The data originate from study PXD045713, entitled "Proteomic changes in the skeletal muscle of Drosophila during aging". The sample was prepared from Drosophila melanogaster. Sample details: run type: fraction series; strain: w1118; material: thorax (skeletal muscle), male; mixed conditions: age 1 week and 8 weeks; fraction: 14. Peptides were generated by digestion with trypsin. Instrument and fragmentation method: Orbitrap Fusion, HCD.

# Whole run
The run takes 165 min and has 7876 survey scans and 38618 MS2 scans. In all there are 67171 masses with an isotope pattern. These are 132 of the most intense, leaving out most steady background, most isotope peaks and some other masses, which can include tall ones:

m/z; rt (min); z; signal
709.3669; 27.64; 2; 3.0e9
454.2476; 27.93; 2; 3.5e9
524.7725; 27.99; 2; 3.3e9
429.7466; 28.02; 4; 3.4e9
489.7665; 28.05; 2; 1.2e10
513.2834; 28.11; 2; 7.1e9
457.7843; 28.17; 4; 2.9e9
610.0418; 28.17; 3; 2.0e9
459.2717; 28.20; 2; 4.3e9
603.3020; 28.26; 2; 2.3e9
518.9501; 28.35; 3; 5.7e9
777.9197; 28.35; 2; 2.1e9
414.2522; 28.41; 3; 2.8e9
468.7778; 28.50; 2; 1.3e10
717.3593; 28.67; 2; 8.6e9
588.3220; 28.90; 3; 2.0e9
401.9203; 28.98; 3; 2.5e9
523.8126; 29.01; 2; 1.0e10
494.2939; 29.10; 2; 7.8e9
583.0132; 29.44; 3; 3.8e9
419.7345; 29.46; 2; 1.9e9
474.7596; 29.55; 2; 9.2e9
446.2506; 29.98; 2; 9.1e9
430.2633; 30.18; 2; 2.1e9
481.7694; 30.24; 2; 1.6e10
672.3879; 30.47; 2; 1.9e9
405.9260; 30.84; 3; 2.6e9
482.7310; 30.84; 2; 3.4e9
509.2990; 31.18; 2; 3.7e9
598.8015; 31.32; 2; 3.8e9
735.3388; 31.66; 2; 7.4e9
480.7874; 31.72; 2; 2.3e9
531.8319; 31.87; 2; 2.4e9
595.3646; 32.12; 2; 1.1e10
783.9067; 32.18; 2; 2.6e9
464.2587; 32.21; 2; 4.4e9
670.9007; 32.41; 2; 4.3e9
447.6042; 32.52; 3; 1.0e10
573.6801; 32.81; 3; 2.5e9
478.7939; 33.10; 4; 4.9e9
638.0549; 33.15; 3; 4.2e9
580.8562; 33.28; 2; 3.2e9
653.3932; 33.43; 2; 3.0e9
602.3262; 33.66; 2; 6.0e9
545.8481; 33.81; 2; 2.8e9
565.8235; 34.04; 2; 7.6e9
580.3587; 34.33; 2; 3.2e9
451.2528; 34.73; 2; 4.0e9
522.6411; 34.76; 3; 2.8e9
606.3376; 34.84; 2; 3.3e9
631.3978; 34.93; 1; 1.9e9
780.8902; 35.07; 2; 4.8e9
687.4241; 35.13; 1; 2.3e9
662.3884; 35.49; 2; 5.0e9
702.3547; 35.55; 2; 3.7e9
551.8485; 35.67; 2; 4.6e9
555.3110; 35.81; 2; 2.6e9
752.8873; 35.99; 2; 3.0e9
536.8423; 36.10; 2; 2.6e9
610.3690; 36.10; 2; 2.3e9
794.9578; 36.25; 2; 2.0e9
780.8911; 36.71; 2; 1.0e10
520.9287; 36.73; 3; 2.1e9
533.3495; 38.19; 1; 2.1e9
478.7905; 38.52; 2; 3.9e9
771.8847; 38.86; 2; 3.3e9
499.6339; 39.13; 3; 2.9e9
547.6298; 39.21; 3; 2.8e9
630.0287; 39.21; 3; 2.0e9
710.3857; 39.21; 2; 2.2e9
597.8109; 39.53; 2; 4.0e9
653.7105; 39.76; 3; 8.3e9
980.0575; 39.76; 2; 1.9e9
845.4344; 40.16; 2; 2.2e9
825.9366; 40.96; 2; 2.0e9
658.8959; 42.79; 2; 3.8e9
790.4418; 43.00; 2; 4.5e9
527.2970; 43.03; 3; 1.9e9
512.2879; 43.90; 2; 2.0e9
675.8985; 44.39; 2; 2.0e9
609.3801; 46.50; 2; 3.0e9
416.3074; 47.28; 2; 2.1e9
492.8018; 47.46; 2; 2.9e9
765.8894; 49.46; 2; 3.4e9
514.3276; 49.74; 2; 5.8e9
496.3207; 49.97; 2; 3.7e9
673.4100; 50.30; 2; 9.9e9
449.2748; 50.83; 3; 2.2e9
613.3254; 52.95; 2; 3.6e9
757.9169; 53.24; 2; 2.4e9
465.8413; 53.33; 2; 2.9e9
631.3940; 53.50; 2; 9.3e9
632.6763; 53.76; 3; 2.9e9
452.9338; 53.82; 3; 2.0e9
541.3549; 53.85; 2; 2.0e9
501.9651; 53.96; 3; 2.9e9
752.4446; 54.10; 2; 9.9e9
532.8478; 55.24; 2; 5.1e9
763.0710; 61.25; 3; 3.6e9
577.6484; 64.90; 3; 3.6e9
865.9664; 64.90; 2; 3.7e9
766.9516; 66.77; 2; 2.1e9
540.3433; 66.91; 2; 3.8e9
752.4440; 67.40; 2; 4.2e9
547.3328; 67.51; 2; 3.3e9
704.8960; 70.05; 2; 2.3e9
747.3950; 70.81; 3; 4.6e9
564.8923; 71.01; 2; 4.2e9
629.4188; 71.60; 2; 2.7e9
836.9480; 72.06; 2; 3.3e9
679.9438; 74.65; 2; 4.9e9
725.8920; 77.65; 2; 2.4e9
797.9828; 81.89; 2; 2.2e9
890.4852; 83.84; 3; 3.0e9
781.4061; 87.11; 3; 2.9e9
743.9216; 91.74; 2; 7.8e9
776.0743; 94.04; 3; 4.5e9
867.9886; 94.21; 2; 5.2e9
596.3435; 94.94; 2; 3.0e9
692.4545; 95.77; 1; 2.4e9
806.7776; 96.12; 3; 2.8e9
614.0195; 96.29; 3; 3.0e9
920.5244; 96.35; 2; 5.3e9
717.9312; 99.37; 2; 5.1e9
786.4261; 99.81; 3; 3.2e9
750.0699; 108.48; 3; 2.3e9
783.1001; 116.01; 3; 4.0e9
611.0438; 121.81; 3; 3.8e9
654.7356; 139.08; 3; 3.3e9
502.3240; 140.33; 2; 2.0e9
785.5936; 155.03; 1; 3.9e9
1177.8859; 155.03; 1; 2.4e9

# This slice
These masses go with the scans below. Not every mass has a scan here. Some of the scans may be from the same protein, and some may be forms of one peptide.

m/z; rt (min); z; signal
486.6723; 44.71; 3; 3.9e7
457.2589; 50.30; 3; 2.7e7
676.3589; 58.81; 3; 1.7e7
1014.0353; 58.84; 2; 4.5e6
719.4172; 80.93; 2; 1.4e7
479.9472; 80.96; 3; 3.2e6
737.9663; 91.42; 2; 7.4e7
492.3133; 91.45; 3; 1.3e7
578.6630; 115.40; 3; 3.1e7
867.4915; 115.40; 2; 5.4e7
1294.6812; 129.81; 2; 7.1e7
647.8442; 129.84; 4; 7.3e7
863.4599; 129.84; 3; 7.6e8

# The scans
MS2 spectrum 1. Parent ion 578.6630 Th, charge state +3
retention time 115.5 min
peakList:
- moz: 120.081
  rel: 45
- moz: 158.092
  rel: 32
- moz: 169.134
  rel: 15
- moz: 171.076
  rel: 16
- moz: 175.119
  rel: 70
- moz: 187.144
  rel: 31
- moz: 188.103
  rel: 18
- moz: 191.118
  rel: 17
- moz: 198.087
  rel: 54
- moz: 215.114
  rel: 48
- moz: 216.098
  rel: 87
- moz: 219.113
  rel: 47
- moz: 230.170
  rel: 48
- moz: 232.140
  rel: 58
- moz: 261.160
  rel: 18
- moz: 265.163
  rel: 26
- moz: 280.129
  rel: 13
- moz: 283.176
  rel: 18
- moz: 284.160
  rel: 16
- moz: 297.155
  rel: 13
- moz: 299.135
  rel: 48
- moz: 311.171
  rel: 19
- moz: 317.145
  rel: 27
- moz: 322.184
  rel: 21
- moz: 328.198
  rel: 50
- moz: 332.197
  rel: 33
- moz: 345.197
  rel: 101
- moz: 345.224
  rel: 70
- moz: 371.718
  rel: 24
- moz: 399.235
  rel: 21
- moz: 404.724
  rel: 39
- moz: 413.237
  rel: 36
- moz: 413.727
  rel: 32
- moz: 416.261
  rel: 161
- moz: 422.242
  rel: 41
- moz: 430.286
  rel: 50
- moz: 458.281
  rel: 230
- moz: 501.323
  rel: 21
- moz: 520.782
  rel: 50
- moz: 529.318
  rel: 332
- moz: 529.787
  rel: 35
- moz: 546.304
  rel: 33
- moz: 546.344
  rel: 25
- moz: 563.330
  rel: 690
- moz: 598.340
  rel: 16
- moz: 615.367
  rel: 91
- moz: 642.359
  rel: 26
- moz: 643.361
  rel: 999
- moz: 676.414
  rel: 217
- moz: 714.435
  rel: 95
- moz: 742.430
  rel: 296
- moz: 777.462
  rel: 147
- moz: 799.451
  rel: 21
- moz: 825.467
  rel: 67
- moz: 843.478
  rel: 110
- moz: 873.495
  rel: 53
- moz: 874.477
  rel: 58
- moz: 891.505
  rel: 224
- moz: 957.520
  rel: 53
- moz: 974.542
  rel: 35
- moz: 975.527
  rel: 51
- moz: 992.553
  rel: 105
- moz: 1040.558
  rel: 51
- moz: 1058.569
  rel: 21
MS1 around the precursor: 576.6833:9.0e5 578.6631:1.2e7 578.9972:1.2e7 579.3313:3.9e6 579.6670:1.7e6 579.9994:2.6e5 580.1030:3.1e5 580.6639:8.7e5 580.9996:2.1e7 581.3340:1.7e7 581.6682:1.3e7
Top hit: [+229.1629]-DIANVTNTIFALGR (confidence 0.99)
Fragment annotation: y_1 175.119, y_2 232.140, y_3 345.224, y_4 416.261, y_5 563.330, y_6 676.414, y_7 777.462, y_8 891.505, y_9 992.553, b_1 345.197, b_2 458.281, b_3 529.318, b_4 643.361, b_5 742.430, b_6 843.478, b_7 957.520, b_8 1058.569, y_1-NH3 158.092, y_2-NH3 215.114, y_3-NH3 328.198, y_4-NH3 399.235, y_8-H2O 873.495, y_8-NH3 874.477, y_9-H2O 974.542, y_9-NH3 975.527, b_6-H2O 825.467, b_8-H2O 1040.558, a_2 430.286, a_3 501.323, a_4 615.367, a_5 714.435, internal TN-CO 188.103, internal FA-CO 191.118, internal TN-H2O 198.087, internal TN 216.098, internal FA 219.113, internal IF 261.160, internal TNT-H2O 299.135, internal TNT 317.145, internal IFA 332.197, imm F 120.081, cleaved tag 230.170

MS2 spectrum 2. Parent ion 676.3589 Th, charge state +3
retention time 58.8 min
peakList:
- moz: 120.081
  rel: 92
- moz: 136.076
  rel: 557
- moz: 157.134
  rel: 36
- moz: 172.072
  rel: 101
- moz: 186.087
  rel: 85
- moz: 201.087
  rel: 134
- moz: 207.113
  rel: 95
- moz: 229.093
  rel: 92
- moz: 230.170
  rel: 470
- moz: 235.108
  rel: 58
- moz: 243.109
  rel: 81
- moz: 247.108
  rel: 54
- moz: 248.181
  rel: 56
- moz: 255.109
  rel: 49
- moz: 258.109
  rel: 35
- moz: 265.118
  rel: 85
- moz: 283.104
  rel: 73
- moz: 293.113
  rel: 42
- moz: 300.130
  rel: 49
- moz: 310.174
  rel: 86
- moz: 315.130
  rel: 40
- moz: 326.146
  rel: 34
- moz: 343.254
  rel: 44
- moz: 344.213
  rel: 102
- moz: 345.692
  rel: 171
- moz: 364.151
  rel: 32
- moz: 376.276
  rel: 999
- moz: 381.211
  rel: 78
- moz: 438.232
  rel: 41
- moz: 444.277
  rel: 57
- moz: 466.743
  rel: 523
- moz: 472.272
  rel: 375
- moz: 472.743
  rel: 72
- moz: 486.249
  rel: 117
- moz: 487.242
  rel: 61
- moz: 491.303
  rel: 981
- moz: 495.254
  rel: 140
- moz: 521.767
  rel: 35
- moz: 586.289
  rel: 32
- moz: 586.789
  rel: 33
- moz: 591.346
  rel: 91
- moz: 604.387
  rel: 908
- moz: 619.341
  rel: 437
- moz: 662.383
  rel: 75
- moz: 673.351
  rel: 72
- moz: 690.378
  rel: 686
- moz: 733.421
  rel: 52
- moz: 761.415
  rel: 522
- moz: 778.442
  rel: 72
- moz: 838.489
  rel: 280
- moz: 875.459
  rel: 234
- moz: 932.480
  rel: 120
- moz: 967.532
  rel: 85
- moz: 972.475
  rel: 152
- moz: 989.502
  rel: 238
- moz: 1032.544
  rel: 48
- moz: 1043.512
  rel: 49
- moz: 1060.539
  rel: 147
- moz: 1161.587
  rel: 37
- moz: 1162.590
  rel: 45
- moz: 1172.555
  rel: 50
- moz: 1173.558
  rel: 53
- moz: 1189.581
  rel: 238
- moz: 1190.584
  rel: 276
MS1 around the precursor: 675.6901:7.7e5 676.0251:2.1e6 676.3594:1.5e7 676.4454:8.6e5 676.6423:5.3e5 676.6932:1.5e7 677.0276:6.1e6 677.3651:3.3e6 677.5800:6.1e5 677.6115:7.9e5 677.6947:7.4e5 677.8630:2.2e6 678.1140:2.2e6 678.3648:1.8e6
Top hit: [+229.1629]-NQFAANGGAEYALDK[+229.1629] (confidence 0.99)
Fragment annotation: y_1 376.276, y_2 491.303, y_3 604.387, y_5 838.489, y_6 967.532, b_1 344.213, b_2 472.272, b_3 619.341, b_4 690.378, b_5 761.415, b_6 875.459, b_7 932.480, b_8 989.502, b_9 1060.539, b_10 1189.581, b_4-NH3 673.351, b_8-NH3 972.475, b_9-NH3 1043.512, b_10-NH3 1172.555, a_2 444.277, a_3 591.346, a_4 662.383, a_5 733.421, a_9 1032.544, a_10 1161.587, internal NG 172.072, internal AN 186.087, internal AE 201.087, internal YA-CO 207.113, internal NGG 229.093, internal YA 235.108, internal ANG 243.109, internal GAE 258.109, internal EY-CO 265.118, internal EY 293.113, internal ANGG 300.130, internal GGAE 315.130, internal AEY 364.151, imm F 120.081, imm Y 136.076, cleaved tag 230.170, a_10 M+1 1162.590, b_10-NH3 M+1 1173.558, b_10 M+1 1190.584

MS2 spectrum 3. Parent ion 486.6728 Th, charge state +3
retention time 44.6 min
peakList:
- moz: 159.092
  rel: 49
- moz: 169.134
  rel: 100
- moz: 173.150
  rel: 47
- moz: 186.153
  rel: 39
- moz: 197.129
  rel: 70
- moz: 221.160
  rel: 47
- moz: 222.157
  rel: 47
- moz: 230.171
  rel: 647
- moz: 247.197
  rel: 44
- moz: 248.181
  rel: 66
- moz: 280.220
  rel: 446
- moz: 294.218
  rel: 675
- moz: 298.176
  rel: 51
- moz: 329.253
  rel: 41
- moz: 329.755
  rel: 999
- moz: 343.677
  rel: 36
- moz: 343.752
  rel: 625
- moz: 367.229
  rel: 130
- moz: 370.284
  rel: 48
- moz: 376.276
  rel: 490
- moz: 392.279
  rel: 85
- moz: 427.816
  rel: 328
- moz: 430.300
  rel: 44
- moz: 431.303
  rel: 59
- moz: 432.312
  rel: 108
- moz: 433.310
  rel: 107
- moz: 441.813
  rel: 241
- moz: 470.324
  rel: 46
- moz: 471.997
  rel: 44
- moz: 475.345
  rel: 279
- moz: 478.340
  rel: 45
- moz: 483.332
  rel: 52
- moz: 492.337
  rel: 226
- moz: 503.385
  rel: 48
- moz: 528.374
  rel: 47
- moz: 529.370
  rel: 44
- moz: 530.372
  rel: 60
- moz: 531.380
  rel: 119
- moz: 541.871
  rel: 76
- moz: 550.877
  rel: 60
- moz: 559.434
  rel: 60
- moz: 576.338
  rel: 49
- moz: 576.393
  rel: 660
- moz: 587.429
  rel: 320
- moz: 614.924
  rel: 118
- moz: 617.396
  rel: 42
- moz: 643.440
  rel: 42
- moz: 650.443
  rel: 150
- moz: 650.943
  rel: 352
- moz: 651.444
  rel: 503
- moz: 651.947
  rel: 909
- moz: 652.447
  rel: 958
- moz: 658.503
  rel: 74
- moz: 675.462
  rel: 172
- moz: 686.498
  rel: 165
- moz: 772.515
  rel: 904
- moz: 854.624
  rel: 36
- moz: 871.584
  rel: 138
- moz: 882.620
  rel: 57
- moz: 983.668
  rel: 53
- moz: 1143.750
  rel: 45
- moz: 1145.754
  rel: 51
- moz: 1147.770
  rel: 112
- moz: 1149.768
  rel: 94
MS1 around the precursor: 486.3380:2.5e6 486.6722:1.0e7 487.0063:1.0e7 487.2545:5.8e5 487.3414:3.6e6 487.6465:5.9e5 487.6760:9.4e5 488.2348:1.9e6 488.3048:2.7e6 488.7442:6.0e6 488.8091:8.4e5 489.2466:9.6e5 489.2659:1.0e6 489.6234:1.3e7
Top hit: [+229.1629]-K[+229.1629]VPVTVK[+229.1629] (confidence 0.99)
Fragment annotation: y_1 376.276, y_2 475.345, y_3 576.393, y_4 675.462, y_5 772.515, y_6 871.584, b_1 587.429, b_1^2 294.218, b_2 686.498, b_2^2 343.752, b_3^2 392.279, b_4 882.620, b_4^2 441.813, b_5 983.668, b_5^2 492.337, b_6^2 541.871, b_5-H2O^2 483.332, a_1 559.434, a_2 658.503, a_4 854.624, internal VP-CO 169.134, internal VP 197.129, internal PVT 298.176, cleaved tag 230.171

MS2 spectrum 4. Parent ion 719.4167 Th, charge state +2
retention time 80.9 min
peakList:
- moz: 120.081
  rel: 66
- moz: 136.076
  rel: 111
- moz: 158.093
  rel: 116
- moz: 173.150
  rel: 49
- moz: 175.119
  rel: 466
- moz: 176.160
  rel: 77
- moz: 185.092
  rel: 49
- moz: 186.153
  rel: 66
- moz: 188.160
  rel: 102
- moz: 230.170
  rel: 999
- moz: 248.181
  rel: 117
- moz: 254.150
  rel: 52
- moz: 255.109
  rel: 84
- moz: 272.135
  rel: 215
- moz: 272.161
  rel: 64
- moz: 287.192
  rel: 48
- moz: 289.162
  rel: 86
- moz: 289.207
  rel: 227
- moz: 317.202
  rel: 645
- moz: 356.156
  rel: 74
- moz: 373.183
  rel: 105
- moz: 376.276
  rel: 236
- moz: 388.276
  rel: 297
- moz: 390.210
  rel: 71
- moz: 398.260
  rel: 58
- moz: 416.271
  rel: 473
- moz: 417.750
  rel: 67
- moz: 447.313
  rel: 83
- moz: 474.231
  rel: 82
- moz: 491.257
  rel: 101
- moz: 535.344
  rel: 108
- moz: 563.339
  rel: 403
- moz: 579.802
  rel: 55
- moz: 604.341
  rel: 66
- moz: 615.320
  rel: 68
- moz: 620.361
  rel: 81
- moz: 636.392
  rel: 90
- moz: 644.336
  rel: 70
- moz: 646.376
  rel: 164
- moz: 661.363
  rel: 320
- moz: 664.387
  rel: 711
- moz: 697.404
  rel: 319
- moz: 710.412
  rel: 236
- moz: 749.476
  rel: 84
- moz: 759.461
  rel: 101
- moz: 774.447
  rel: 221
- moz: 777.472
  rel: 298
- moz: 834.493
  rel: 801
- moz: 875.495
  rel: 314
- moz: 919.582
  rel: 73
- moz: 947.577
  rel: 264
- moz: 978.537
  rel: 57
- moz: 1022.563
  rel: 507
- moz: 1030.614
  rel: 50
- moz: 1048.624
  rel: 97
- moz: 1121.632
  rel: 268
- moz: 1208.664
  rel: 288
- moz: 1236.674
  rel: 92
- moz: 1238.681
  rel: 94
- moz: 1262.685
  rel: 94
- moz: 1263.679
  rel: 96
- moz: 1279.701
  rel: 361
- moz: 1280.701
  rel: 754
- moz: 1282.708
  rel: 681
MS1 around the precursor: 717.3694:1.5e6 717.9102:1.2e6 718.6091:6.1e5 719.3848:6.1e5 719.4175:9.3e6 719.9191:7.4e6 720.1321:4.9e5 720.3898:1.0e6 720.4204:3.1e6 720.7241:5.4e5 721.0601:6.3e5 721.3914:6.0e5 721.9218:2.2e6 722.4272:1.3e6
Top hit: [+229.1629]-SVFTIGLTTNR (confidence 0.99)
Fragment annotation: y_1 175.119, y_2 289.162, y_3 390.210, y_4 491.257, y_5 604.341, y_6 661.363, y_7 774.447, y_8 875.495, y_9 1022.563, y_10 1121.632, b_1 317.202, b_2 416.271, b_3 563.339, b_4 664.387, b_5 777.472, b_6 834.493, b_7 947.577, b_8 1048.624, y_1-NH3 158.093, y_2-NH3 272.135, y_3-NH3 373.183, y_4-NH3 474.231, y_6-NH3 644.336, b_2-H2O 398.260, b_4-H2O 646.376, b_5-H2O 759.461, b_8-H2O 1030.614, a_1 289.207, a_2 388.276, a_3 535.344, a_4 636.392, a_5 749.476, a_7 919.582, precursor-H2O^2 710.412, internal TIG-H2O 254.150, internal TIG 272.161, imm F 120.081, cleaved tag 230.170

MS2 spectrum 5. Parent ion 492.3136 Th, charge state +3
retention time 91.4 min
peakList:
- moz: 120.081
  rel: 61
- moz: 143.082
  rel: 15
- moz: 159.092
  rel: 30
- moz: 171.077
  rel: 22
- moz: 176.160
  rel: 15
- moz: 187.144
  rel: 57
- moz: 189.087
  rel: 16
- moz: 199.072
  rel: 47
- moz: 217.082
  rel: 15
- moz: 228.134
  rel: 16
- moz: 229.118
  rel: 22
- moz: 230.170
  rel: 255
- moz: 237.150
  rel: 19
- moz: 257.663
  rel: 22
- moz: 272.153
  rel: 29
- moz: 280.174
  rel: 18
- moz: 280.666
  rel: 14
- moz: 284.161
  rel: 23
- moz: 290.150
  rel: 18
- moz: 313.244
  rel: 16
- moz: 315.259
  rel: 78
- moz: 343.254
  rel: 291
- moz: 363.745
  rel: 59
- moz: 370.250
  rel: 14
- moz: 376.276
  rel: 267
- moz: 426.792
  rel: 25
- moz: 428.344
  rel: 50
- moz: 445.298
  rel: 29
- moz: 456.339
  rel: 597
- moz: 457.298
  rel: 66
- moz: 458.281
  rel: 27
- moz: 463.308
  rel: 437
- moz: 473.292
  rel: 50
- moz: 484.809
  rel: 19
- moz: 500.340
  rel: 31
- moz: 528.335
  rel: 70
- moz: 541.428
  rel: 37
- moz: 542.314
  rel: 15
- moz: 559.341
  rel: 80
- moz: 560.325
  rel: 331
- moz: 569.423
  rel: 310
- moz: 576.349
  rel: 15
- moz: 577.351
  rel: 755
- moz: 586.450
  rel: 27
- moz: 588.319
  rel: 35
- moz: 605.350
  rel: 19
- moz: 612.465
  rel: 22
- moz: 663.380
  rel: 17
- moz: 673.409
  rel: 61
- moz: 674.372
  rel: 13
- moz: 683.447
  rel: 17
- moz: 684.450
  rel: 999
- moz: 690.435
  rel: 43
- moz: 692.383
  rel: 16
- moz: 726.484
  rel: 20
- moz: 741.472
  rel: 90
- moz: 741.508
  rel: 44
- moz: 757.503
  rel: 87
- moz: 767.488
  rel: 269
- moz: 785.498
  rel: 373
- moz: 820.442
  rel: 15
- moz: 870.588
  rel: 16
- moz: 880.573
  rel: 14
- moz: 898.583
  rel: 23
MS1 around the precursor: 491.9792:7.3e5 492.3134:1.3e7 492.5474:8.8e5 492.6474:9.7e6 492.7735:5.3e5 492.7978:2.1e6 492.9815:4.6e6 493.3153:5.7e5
Top hit: [+229.1629]-LLIDTLNSK[+229.1629] (confidence 0.99)
Fragment annotation: y_1 376.276, y_2 463.308, y_3 577.351, y_4 690.435, b_1 343.254, b_2 456.339, b_3 569.423, b_4 684.450, b_5 785.498, b_6 898.583, y_2-H2O 445.298, y_3-H2O 559.341, y_3-NH3 560.325, y_3-H2O^2 280.174, y_3-NH3^2 280.666, y_4-NH3 673.409, b_5-H2O 767.488, b_6-H2O 880.573, a_1 315.259, a_2 428.344, a_3 541.428, a_5 757.503, a_6 870.588, internal DT-CO 189.087, internal DT-H2O 199.072, internal DT 217.082, internal LN 228.134, internal ID 229.118, cleaved tag 230.170

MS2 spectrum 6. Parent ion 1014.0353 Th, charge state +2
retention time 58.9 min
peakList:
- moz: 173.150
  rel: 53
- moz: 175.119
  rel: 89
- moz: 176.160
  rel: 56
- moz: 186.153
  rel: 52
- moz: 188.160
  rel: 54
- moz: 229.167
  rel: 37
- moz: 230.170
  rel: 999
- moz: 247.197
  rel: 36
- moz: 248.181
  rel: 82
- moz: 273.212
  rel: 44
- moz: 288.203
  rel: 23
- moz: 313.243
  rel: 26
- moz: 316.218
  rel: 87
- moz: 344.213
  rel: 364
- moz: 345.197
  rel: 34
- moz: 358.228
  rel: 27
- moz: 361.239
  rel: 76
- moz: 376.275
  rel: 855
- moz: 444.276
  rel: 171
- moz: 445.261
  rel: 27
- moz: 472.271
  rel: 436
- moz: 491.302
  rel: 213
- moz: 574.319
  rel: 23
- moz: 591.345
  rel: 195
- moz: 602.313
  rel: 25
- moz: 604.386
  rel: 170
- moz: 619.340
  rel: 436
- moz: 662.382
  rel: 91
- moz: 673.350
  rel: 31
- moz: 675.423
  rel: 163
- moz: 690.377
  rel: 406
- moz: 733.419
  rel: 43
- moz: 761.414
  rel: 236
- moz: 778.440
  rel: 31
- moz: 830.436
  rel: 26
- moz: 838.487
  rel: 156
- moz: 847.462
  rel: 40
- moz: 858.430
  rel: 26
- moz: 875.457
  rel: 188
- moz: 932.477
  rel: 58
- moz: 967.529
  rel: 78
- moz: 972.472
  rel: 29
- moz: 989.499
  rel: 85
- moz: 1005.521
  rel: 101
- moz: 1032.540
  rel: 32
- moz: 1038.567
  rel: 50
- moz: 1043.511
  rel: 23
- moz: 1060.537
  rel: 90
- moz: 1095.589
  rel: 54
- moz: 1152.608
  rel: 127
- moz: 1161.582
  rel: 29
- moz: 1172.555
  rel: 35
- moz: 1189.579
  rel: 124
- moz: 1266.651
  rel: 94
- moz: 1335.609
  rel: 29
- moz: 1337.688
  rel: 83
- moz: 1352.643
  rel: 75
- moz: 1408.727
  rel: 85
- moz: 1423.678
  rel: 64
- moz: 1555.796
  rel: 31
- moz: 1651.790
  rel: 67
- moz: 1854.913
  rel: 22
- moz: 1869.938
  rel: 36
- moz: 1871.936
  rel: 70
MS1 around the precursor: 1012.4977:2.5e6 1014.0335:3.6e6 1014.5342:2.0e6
The same neutral mass as scan 2, at another charge and at about the same time. Recurring here: that scan's b_8, b_9, b_10, y_1, y_2, y_3, y_5 and y_6.
Top hit: [+229.1629]-NQFAANGGAEYALDK[+229.1629] (confidence 0.99)
Fragment annotation: y_1 376.275, y_2 491.302, y_3 604.386, y_4 675.423, y_5 838.487, y_6 967.529, y_7 1038.567, y_8 1095.589, y_9 1152.608, y_10 1266.651, y_11 1337.688, y_12 1408.727, y_13 1555.796, b_1 344.213, b_2 472.271, b_3 619.340, b_4 690.377, b_5 761.414, b_6 875.457, b_7 932.477, b_8 989.499, b_9 1060.537, b_10 1189.579, b_11 1352.643, b_12 1423.678, b_14 1651.790, b_3-NH3 602.313, b_4-NH3 673.350, b_6-NH3 858.430, b_8-NH3 972.472, b_9-NH3 1043.511, b_10-NH3 1172.555, b_11-NH3 1335.609, a_1 316.218, a_2 444.276, a_3 591.345, a_4 662.382, a_5 733.419, a_6 847.462, a_9 1032.540, a_10 1161.582, precursor-NH3^2 1005.521, cleaved tag 230.170

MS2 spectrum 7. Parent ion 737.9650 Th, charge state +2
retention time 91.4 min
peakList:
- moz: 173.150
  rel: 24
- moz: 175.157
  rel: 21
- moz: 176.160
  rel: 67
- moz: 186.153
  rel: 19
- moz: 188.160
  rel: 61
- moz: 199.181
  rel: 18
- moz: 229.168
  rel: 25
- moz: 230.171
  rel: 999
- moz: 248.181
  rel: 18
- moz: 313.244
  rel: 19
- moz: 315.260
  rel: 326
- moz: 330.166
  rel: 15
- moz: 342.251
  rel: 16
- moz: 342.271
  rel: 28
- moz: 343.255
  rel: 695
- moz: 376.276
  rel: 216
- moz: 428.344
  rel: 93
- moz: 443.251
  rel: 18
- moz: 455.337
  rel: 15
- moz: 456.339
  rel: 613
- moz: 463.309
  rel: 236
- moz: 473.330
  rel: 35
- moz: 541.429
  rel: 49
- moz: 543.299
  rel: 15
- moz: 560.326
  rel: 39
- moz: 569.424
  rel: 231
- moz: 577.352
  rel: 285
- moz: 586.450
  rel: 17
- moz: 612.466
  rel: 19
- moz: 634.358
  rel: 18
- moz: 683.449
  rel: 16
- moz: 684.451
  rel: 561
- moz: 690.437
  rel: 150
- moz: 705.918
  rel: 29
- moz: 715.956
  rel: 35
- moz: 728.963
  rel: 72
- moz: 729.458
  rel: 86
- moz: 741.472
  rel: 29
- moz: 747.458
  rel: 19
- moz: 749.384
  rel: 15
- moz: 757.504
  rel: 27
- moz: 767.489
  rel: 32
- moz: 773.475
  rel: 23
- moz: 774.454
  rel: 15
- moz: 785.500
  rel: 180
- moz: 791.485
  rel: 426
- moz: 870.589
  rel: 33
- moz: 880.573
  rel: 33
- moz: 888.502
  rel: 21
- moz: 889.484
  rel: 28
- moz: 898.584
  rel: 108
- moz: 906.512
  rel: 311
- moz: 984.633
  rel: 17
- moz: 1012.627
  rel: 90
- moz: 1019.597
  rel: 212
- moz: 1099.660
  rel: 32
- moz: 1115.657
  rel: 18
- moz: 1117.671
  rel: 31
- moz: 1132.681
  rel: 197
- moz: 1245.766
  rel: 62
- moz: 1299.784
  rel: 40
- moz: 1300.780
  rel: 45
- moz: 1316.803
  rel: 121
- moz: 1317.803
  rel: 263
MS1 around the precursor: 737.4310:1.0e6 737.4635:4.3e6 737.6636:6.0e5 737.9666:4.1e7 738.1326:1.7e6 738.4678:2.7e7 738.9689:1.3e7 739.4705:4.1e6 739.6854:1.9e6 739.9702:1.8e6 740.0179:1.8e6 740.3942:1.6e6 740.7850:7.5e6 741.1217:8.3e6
The same neutral mass as scan 5, at another charge and at about the same time. Shared peaks include scan 5's b_3, b_4, b_5, b_6, y_1, y_2, y_3 and y_4.
Top hit: [+229.1629]-LLIDTLNSK[+229.1629] (confidence 0.99)
Fragment annotation: y_1 376.276, y_2 463.309, y_3 577.352, y_4 690.437, y_5 791.485, y_6 906.512, y_7 1019.597, y_8 1132.681, b_1 343.255, b_2 456.339, b_3 569.424, b_4 684.451, b_5 785.500, b_6 898.584, b_7 1012.627, b_8 1099.660, y_3-NH3 560.326, y_5-H2O 773.475, y_5-NH3 774.454, y_6-H2O 888.502, y_6-NH3 889.484, y_8-NH3 1115.657, b_5-H2O 767.489, b_6-H2O 880.573, a_1 315.260, a_2 428.344, a_3 541.429, a_5 757.504, a_6 870.589, a_7 984.633, precursor-H2O^2 728.963, precursor-NH3^2 729.458, internal IDT 330.166, internal LIDT 443.251, cleaved tag 230.171

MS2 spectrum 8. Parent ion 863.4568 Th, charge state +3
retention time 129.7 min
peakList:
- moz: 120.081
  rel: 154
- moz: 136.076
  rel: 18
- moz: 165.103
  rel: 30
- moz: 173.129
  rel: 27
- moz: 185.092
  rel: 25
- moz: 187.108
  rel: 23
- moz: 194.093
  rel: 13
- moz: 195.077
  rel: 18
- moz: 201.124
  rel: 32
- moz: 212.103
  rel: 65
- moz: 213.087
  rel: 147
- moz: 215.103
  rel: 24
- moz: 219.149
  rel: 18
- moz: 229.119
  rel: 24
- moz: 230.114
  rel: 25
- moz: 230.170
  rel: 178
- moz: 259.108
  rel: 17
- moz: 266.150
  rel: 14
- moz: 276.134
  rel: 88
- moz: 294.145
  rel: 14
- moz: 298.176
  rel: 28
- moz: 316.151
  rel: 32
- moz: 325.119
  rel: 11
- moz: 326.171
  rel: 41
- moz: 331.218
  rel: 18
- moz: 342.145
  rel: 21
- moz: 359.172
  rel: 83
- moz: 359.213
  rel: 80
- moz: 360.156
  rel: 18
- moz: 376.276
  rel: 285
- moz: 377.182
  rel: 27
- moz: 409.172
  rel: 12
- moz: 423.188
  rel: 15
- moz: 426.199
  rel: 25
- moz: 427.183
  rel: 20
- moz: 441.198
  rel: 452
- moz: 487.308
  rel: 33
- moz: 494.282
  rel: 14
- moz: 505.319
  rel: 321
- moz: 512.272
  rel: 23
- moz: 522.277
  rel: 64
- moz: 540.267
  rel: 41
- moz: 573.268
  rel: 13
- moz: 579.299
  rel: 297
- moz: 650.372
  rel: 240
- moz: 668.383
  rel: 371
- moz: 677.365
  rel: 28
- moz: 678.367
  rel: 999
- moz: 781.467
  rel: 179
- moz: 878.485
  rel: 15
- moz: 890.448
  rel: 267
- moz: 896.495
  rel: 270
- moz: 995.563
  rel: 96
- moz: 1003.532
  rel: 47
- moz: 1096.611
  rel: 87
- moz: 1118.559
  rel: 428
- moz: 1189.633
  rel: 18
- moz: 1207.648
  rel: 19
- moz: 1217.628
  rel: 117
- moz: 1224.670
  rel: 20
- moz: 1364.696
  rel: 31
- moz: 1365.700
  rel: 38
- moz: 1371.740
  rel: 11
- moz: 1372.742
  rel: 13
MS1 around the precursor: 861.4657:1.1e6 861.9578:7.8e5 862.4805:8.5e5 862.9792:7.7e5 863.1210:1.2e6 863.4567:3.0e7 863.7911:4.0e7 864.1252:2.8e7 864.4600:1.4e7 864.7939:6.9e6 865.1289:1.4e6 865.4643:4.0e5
Top hit: [+229.1629]-EYGVPDIDVFQTVDLYEK[+229.1629] (confidence 0.99)
Fragment annotation: y_1 376.276, y_2 505.319, y_3 668.383, y_4 781.467, y_5 896.495, y_6 995.563, y_7 1096.611, y_8 1224.670, y_9 1371.740, b_1 359.213, b_2 522.277, b_3 579.299, b_4 678.367, b_6 890.448, b_7 1003.532, b_8 1118.559, b_9 1217.628, b_10 1364.696, y_2-H2O 487.308, y_3-H2O 650.372, y_5-H2O 878.485, y_8-NH3 1207.648, y_9-H2O^2 677.365, a_1 331.218, a_2 494.282, a_9 1189.633, internal TV-CO 173.129, internal PD-CO 185.092, internal DV-CO 187.108, internal TV 201.124, internal QT-H2O 212.103, internal PD 213.087, internal DV 215.103, internal DI 229.119, internal QT 230.114, internal FQ 276.134, internal TVD 316.151, internal PDI 326.171, internal FQT-H2O 359.172, internal FQT 377.182, internal PDID 441.198, internal PDIDV 540.267, imm F 120.081, imm Y 136.076, cleaved tag 230.170, b_10 M+1 1365.700, y_9 M+1 1372.742

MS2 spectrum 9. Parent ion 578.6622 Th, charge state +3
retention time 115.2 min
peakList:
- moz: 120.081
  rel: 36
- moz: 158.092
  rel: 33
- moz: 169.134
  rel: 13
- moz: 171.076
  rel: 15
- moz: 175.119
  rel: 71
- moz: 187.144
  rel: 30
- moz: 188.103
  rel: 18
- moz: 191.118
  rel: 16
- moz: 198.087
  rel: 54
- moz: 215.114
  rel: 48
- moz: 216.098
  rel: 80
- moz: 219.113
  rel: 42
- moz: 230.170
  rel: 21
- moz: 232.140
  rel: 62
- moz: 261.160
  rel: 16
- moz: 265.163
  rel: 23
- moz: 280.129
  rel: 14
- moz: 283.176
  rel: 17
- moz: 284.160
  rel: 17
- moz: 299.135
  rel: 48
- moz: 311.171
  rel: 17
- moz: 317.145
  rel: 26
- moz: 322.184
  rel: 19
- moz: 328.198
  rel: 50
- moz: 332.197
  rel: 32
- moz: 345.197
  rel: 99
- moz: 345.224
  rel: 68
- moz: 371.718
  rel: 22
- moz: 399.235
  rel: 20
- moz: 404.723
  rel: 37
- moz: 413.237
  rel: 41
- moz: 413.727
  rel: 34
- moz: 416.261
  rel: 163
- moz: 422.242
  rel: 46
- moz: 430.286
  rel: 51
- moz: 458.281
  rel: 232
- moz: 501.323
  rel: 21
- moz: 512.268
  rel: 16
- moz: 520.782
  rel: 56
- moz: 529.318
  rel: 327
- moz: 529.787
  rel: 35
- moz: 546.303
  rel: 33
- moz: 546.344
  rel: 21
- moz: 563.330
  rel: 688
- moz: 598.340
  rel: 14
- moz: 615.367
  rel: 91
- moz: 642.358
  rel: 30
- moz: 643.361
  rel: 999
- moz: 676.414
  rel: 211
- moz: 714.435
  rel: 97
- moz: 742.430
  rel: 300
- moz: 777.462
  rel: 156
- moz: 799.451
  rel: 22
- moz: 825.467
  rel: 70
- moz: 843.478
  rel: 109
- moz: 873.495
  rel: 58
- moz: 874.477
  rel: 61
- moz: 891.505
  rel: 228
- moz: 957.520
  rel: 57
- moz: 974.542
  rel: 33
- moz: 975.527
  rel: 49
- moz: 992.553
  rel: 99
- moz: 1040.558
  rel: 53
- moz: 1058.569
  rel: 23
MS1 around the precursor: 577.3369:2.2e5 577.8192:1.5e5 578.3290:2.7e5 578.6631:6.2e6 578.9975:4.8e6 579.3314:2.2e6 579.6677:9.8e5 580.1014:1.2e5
Same precursor as scan 1 and at about the same time. The peaks in common include scan 1's y_2, y_3, y_4, y_5, y_6, y_7, y_8 and y_9.
Top hit: [+229.1629]-DIANVTNTIFALGR (confidence 0.99)
Fragment annotation: y_1 175.119, y_2 232.140, y_3 345.224, y_4 416.261, y_5 563.330, y_6 676.414, y_7 777.462, y_8 891.505, y_9 992.553, b_1 345.197, b_2 458.281, b_3 529.318, b_4 643.361, b_5 742.430, b_6 843.478, b_7 957.520, b_8 1058.569, y_1-NH3 158.092, y_2-NH3 215.114, y_3-NH3 328.198, y_4-NH3 399.235, y_8-H2O 873.495, y_8-NH3 874.477, y_9-H2O 974.542, y_9-NH3 975.527, b_6-H2O 825.467, b_8-H2O 1040.558, a_2 430.286, a_3 501.323, a_4 615.367, a_5 714.435, internal TN-CO 188.103, internal FA-CO 191.118, internal TN-H2O 198.087, internal TN 216.098, internal FA 219.113, internal IF 261.160, internal TNT-H2O 299.135, internal TNT 317.145, internal IFA 332.197, imm F 120.081, cleaved tag 230.170

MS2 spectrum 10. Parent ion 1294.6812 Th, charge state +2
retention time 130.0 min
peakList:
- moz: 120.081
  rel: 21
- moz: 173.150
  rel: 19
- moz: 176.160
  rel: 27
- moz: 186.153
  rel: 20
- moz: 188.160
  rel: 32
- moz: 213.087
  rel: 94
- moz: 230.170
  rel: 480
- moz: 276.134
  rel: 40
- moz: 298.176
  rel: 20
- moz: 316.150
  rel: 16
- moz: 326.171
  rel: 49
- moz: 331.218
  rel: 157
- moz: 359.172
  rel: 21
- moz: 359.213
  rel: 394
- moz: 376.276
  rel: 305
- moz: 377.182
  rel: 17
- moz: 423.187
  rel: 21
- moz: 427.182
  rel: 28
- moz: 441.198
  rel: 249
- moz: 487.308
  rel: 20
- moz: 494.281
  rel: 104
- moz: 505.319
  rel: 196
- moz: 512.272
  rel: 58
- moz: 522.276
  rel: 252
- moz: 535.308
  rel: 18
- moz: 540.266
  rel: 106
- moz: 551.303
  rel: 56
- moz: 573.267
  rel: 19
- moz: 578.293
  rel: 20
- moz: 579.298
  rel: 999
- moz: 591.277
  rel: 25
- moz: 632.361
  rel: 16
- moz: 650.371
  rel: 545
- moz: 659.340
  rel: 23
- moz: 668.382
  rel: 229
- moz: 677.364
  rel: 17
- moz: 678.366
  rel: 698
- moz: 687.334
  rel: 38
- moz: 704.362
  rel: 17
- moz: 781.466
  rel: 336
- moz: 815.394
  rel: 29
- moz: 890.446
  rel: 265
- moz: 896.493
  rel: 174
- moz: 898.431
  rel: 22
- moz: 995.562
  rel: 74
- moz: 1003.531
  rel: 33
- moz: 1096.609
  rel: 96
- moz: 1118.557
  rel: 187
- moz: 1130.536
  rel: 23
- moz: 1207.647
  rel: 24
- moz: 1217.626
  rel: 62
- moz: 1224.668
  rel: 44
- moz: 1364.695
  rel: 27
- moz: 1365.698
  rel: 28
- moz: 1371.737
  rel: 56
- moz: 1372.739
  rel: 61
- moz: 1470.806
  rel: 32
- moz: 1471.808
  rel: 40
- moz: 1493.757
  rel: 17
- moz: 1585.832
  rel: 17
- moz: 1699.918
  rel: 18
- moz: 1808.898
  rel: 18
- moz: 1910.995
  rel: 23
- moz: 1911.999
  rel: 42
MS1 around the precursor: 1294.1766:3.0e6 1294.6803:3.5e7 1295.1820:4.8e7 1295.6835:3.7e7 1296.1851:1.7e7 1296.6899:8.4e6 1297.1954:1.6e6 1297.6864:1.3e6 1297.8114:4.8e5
The same neutral mass as scan 8, in a different charge state and at about the same time. Shared peaks include that scan's y_2, y_3, y_4, y_5, y_6, y_7, y_8 and y_9.
Top hit: [+229.1629]-EYGVPDIDVFQTVDLYEK[+229.1629] (confidence 0.99)
Fragment annotation: y_1 376.276, y_2 505.319, y_3 668.382, y_4 781.466, y_5 896.493, y_6 995.562, y_7 1096.609, y_8 1224.668, y_9 1371.737, y_10 1470.806, y_11 1585.832, y_14 1910.995, b_1 359.213, b_2 522.276, b_3 579.298, b_4 678.366, b_6 890.446, b_7 1003.531, b_8 1118.557, b_9 1217.626, b_10 1364.695, y_2-H2O 487.308, y_3-H2O 650.371, y_8-NH3 1207.647, y_9-H2O^2 677.364, a_1 331.218, a_2 494.281, a_3 551.303, internal PD 213.087, internal FQ 276.134, internal TVD 316.150, internal PDI 326.171, internal FQT-H2O 359.172, internal FQT 377.182, internal PDID 441.198, internal PDIDV 540.266, internal PDIDVF 687.334, imm F 120.081, cleaved tag 230.170, b_10 M+1 1365.698, y_9 M+1 1372.739, y_10 M+1 1471.808, y_14 M+1 1911.999

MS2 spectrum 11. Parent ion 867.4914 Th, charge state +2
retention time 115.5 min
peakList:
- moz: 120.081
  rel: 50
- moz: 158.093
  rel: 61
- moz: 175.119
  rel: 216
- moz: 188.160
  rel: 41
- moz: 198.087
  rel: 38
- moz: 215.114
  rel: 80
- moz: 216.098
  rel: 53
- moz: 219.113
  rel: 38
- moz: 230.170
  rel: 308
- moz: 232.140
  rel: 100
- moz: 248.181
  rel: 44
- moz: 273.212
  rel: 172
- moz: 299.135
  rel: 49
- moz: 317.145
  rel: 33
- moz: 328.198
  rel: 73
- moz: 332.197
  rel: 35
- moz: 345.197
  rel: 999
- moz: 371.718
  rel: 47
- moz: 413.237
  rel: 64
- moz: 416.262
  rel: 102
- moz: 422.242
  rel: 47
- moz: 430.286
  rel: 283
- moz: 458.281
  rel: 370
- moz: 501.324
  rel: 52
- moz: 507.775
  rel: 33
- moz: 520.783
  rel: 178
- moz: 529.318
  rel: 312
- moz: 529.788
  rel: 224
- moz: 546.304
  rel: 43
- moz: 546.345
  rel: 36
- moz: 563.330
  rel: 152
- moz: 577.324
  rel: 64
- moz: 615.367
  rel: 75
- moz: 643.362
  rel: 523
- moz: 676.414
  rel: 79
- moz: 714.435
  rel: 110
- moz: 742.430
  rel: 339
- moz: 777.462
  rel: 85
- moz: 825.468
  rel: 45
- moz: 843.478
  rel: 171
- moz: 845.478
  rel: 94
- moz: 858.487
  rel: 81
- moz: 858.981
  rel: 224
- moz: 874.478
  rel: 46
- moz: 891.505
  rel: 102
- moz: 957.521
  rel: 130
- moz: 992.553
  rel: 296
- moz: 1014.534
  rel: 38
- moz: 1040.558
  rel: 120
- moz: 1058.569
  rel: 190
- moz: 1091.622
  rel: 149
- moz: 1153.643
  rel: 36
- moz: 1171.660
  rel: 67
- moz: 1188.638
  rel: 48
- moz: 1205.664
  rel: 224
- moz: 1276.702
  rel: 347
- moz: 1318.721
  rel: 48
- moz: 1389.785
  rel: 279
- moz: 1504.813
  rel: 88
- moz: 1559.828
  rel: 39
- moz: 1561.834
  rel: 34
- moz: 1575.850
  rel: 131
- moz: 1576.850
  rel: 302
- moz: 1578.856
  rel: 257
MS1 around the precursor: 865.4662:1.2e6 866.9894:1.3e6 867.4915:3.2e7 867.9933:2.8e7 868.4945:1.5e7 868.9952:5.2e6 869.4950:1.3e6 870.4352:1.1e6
Same neutral mass as scan 1, at another charge and at about the same time. The peaks in common include scan 1's y_1, y_2, y_4, y_5, y_6, y_7, y_8 and y_9.
Top hit: [+229.1629]-DIANVTNTIFALGR (confidence 0.99)
Fragment annotation: y_1 175.119, y_2 232.140, y_4 416.262, y_5 563.330, y_6 676.414, y_7 777.462, y_8 891.505, y_9 992.553, y_10 1091.622, y_11 1205.664, y_12 1276.702, b_1 345.197, b_2 458.281, b_3 529.318, b_4 643.362, b_5 742.430, b_6 843.478, b_7 957.521, b_8 1058.569, b_9 1171.660, b_10 1318.721, y_1-NH3 158.093, y_2-NH3 215.114, y_3-NH3 328.198, y_8-NH3 874.478, y_11-NH3 1188.638, b_6-H2O 825.468, b_8-H2O 1040.558, b_9-H2O 1153.643, a_2 430.286, a_3 501.324, a_4 615.367, a_5 714.435, precursor-H2O^2 858.487, precursor-NH3^2 858.981, internal TN-H2O 198.087, internal TN 216.098, internal FA 219.113, internal TNT-H2O 299.135, internal TNT 317.145, internal IFA 332.197, imm F 120.081, cleaved tag 230.170

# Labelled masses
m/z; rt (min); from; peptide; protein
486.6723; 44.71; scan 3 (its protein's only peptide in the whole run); [+229.1629]-K[+229.1629]VPVTVK[+229.1629]; Vajk3 (rests on one peptide)
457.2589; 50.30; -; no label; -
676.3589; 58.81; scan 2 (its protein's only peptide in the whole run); [+229.1629]-NQFAANGGAEYALDK[+229.1629]; Nup54 (rests on one peptide)
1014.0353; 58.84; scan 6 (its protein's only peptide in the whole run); [+229.1629]-NQFAANGGAEYALDK[+229.1629]; Nup54 (rests on one peptide)
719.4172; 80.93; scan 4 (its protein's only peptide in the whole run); [+229.1629]-SVFTIGLTTNR; SPoCk (rests on one peptide)
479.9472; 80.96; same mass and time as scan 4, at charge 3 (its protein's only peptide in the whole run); [+229.1629]-SVFTIGLTTNR; SPoCk (rests on one peptide)
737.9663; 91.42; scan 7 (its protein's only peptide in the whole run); [+229.1629]-LLIDTLNSK[+229.1629]; Aminopeptidase (Q95SR0) (rests on one peptide)
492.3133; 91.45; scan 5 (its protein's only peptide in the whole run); [+229.1629]-LLIDTLNSK[+229.1629]; Aminopeptidase (Q95SR0) (rests on one peptide)
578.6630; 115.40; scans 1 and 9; [+229.1629]-DIANVTNTIFALGR; Mp20
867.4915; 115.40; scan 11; [+229.1629]-DIANVTNTIFALGR; Mp20
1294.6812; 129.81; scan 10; [+229.1629]-EYGVPDIDVFQTVDLYEK[+229.1629]; Mp20
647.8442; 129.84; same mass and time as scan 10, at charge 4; [+229.1629]-EYGVPDIDVFQTVDLYEK[+229.1629]; Mp20
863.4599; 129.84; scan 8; [+229.1629]-EYGVPDIDVFQTVDLYEK[+229.1629]; Mp20

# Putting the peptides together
- Scans 1, 8, 9, 10 and 11: 2 peptides of Muscle-specific protein 20 (Mp20, P14318). These scans cover residues 88-105 and 107-120 of its 184 residues.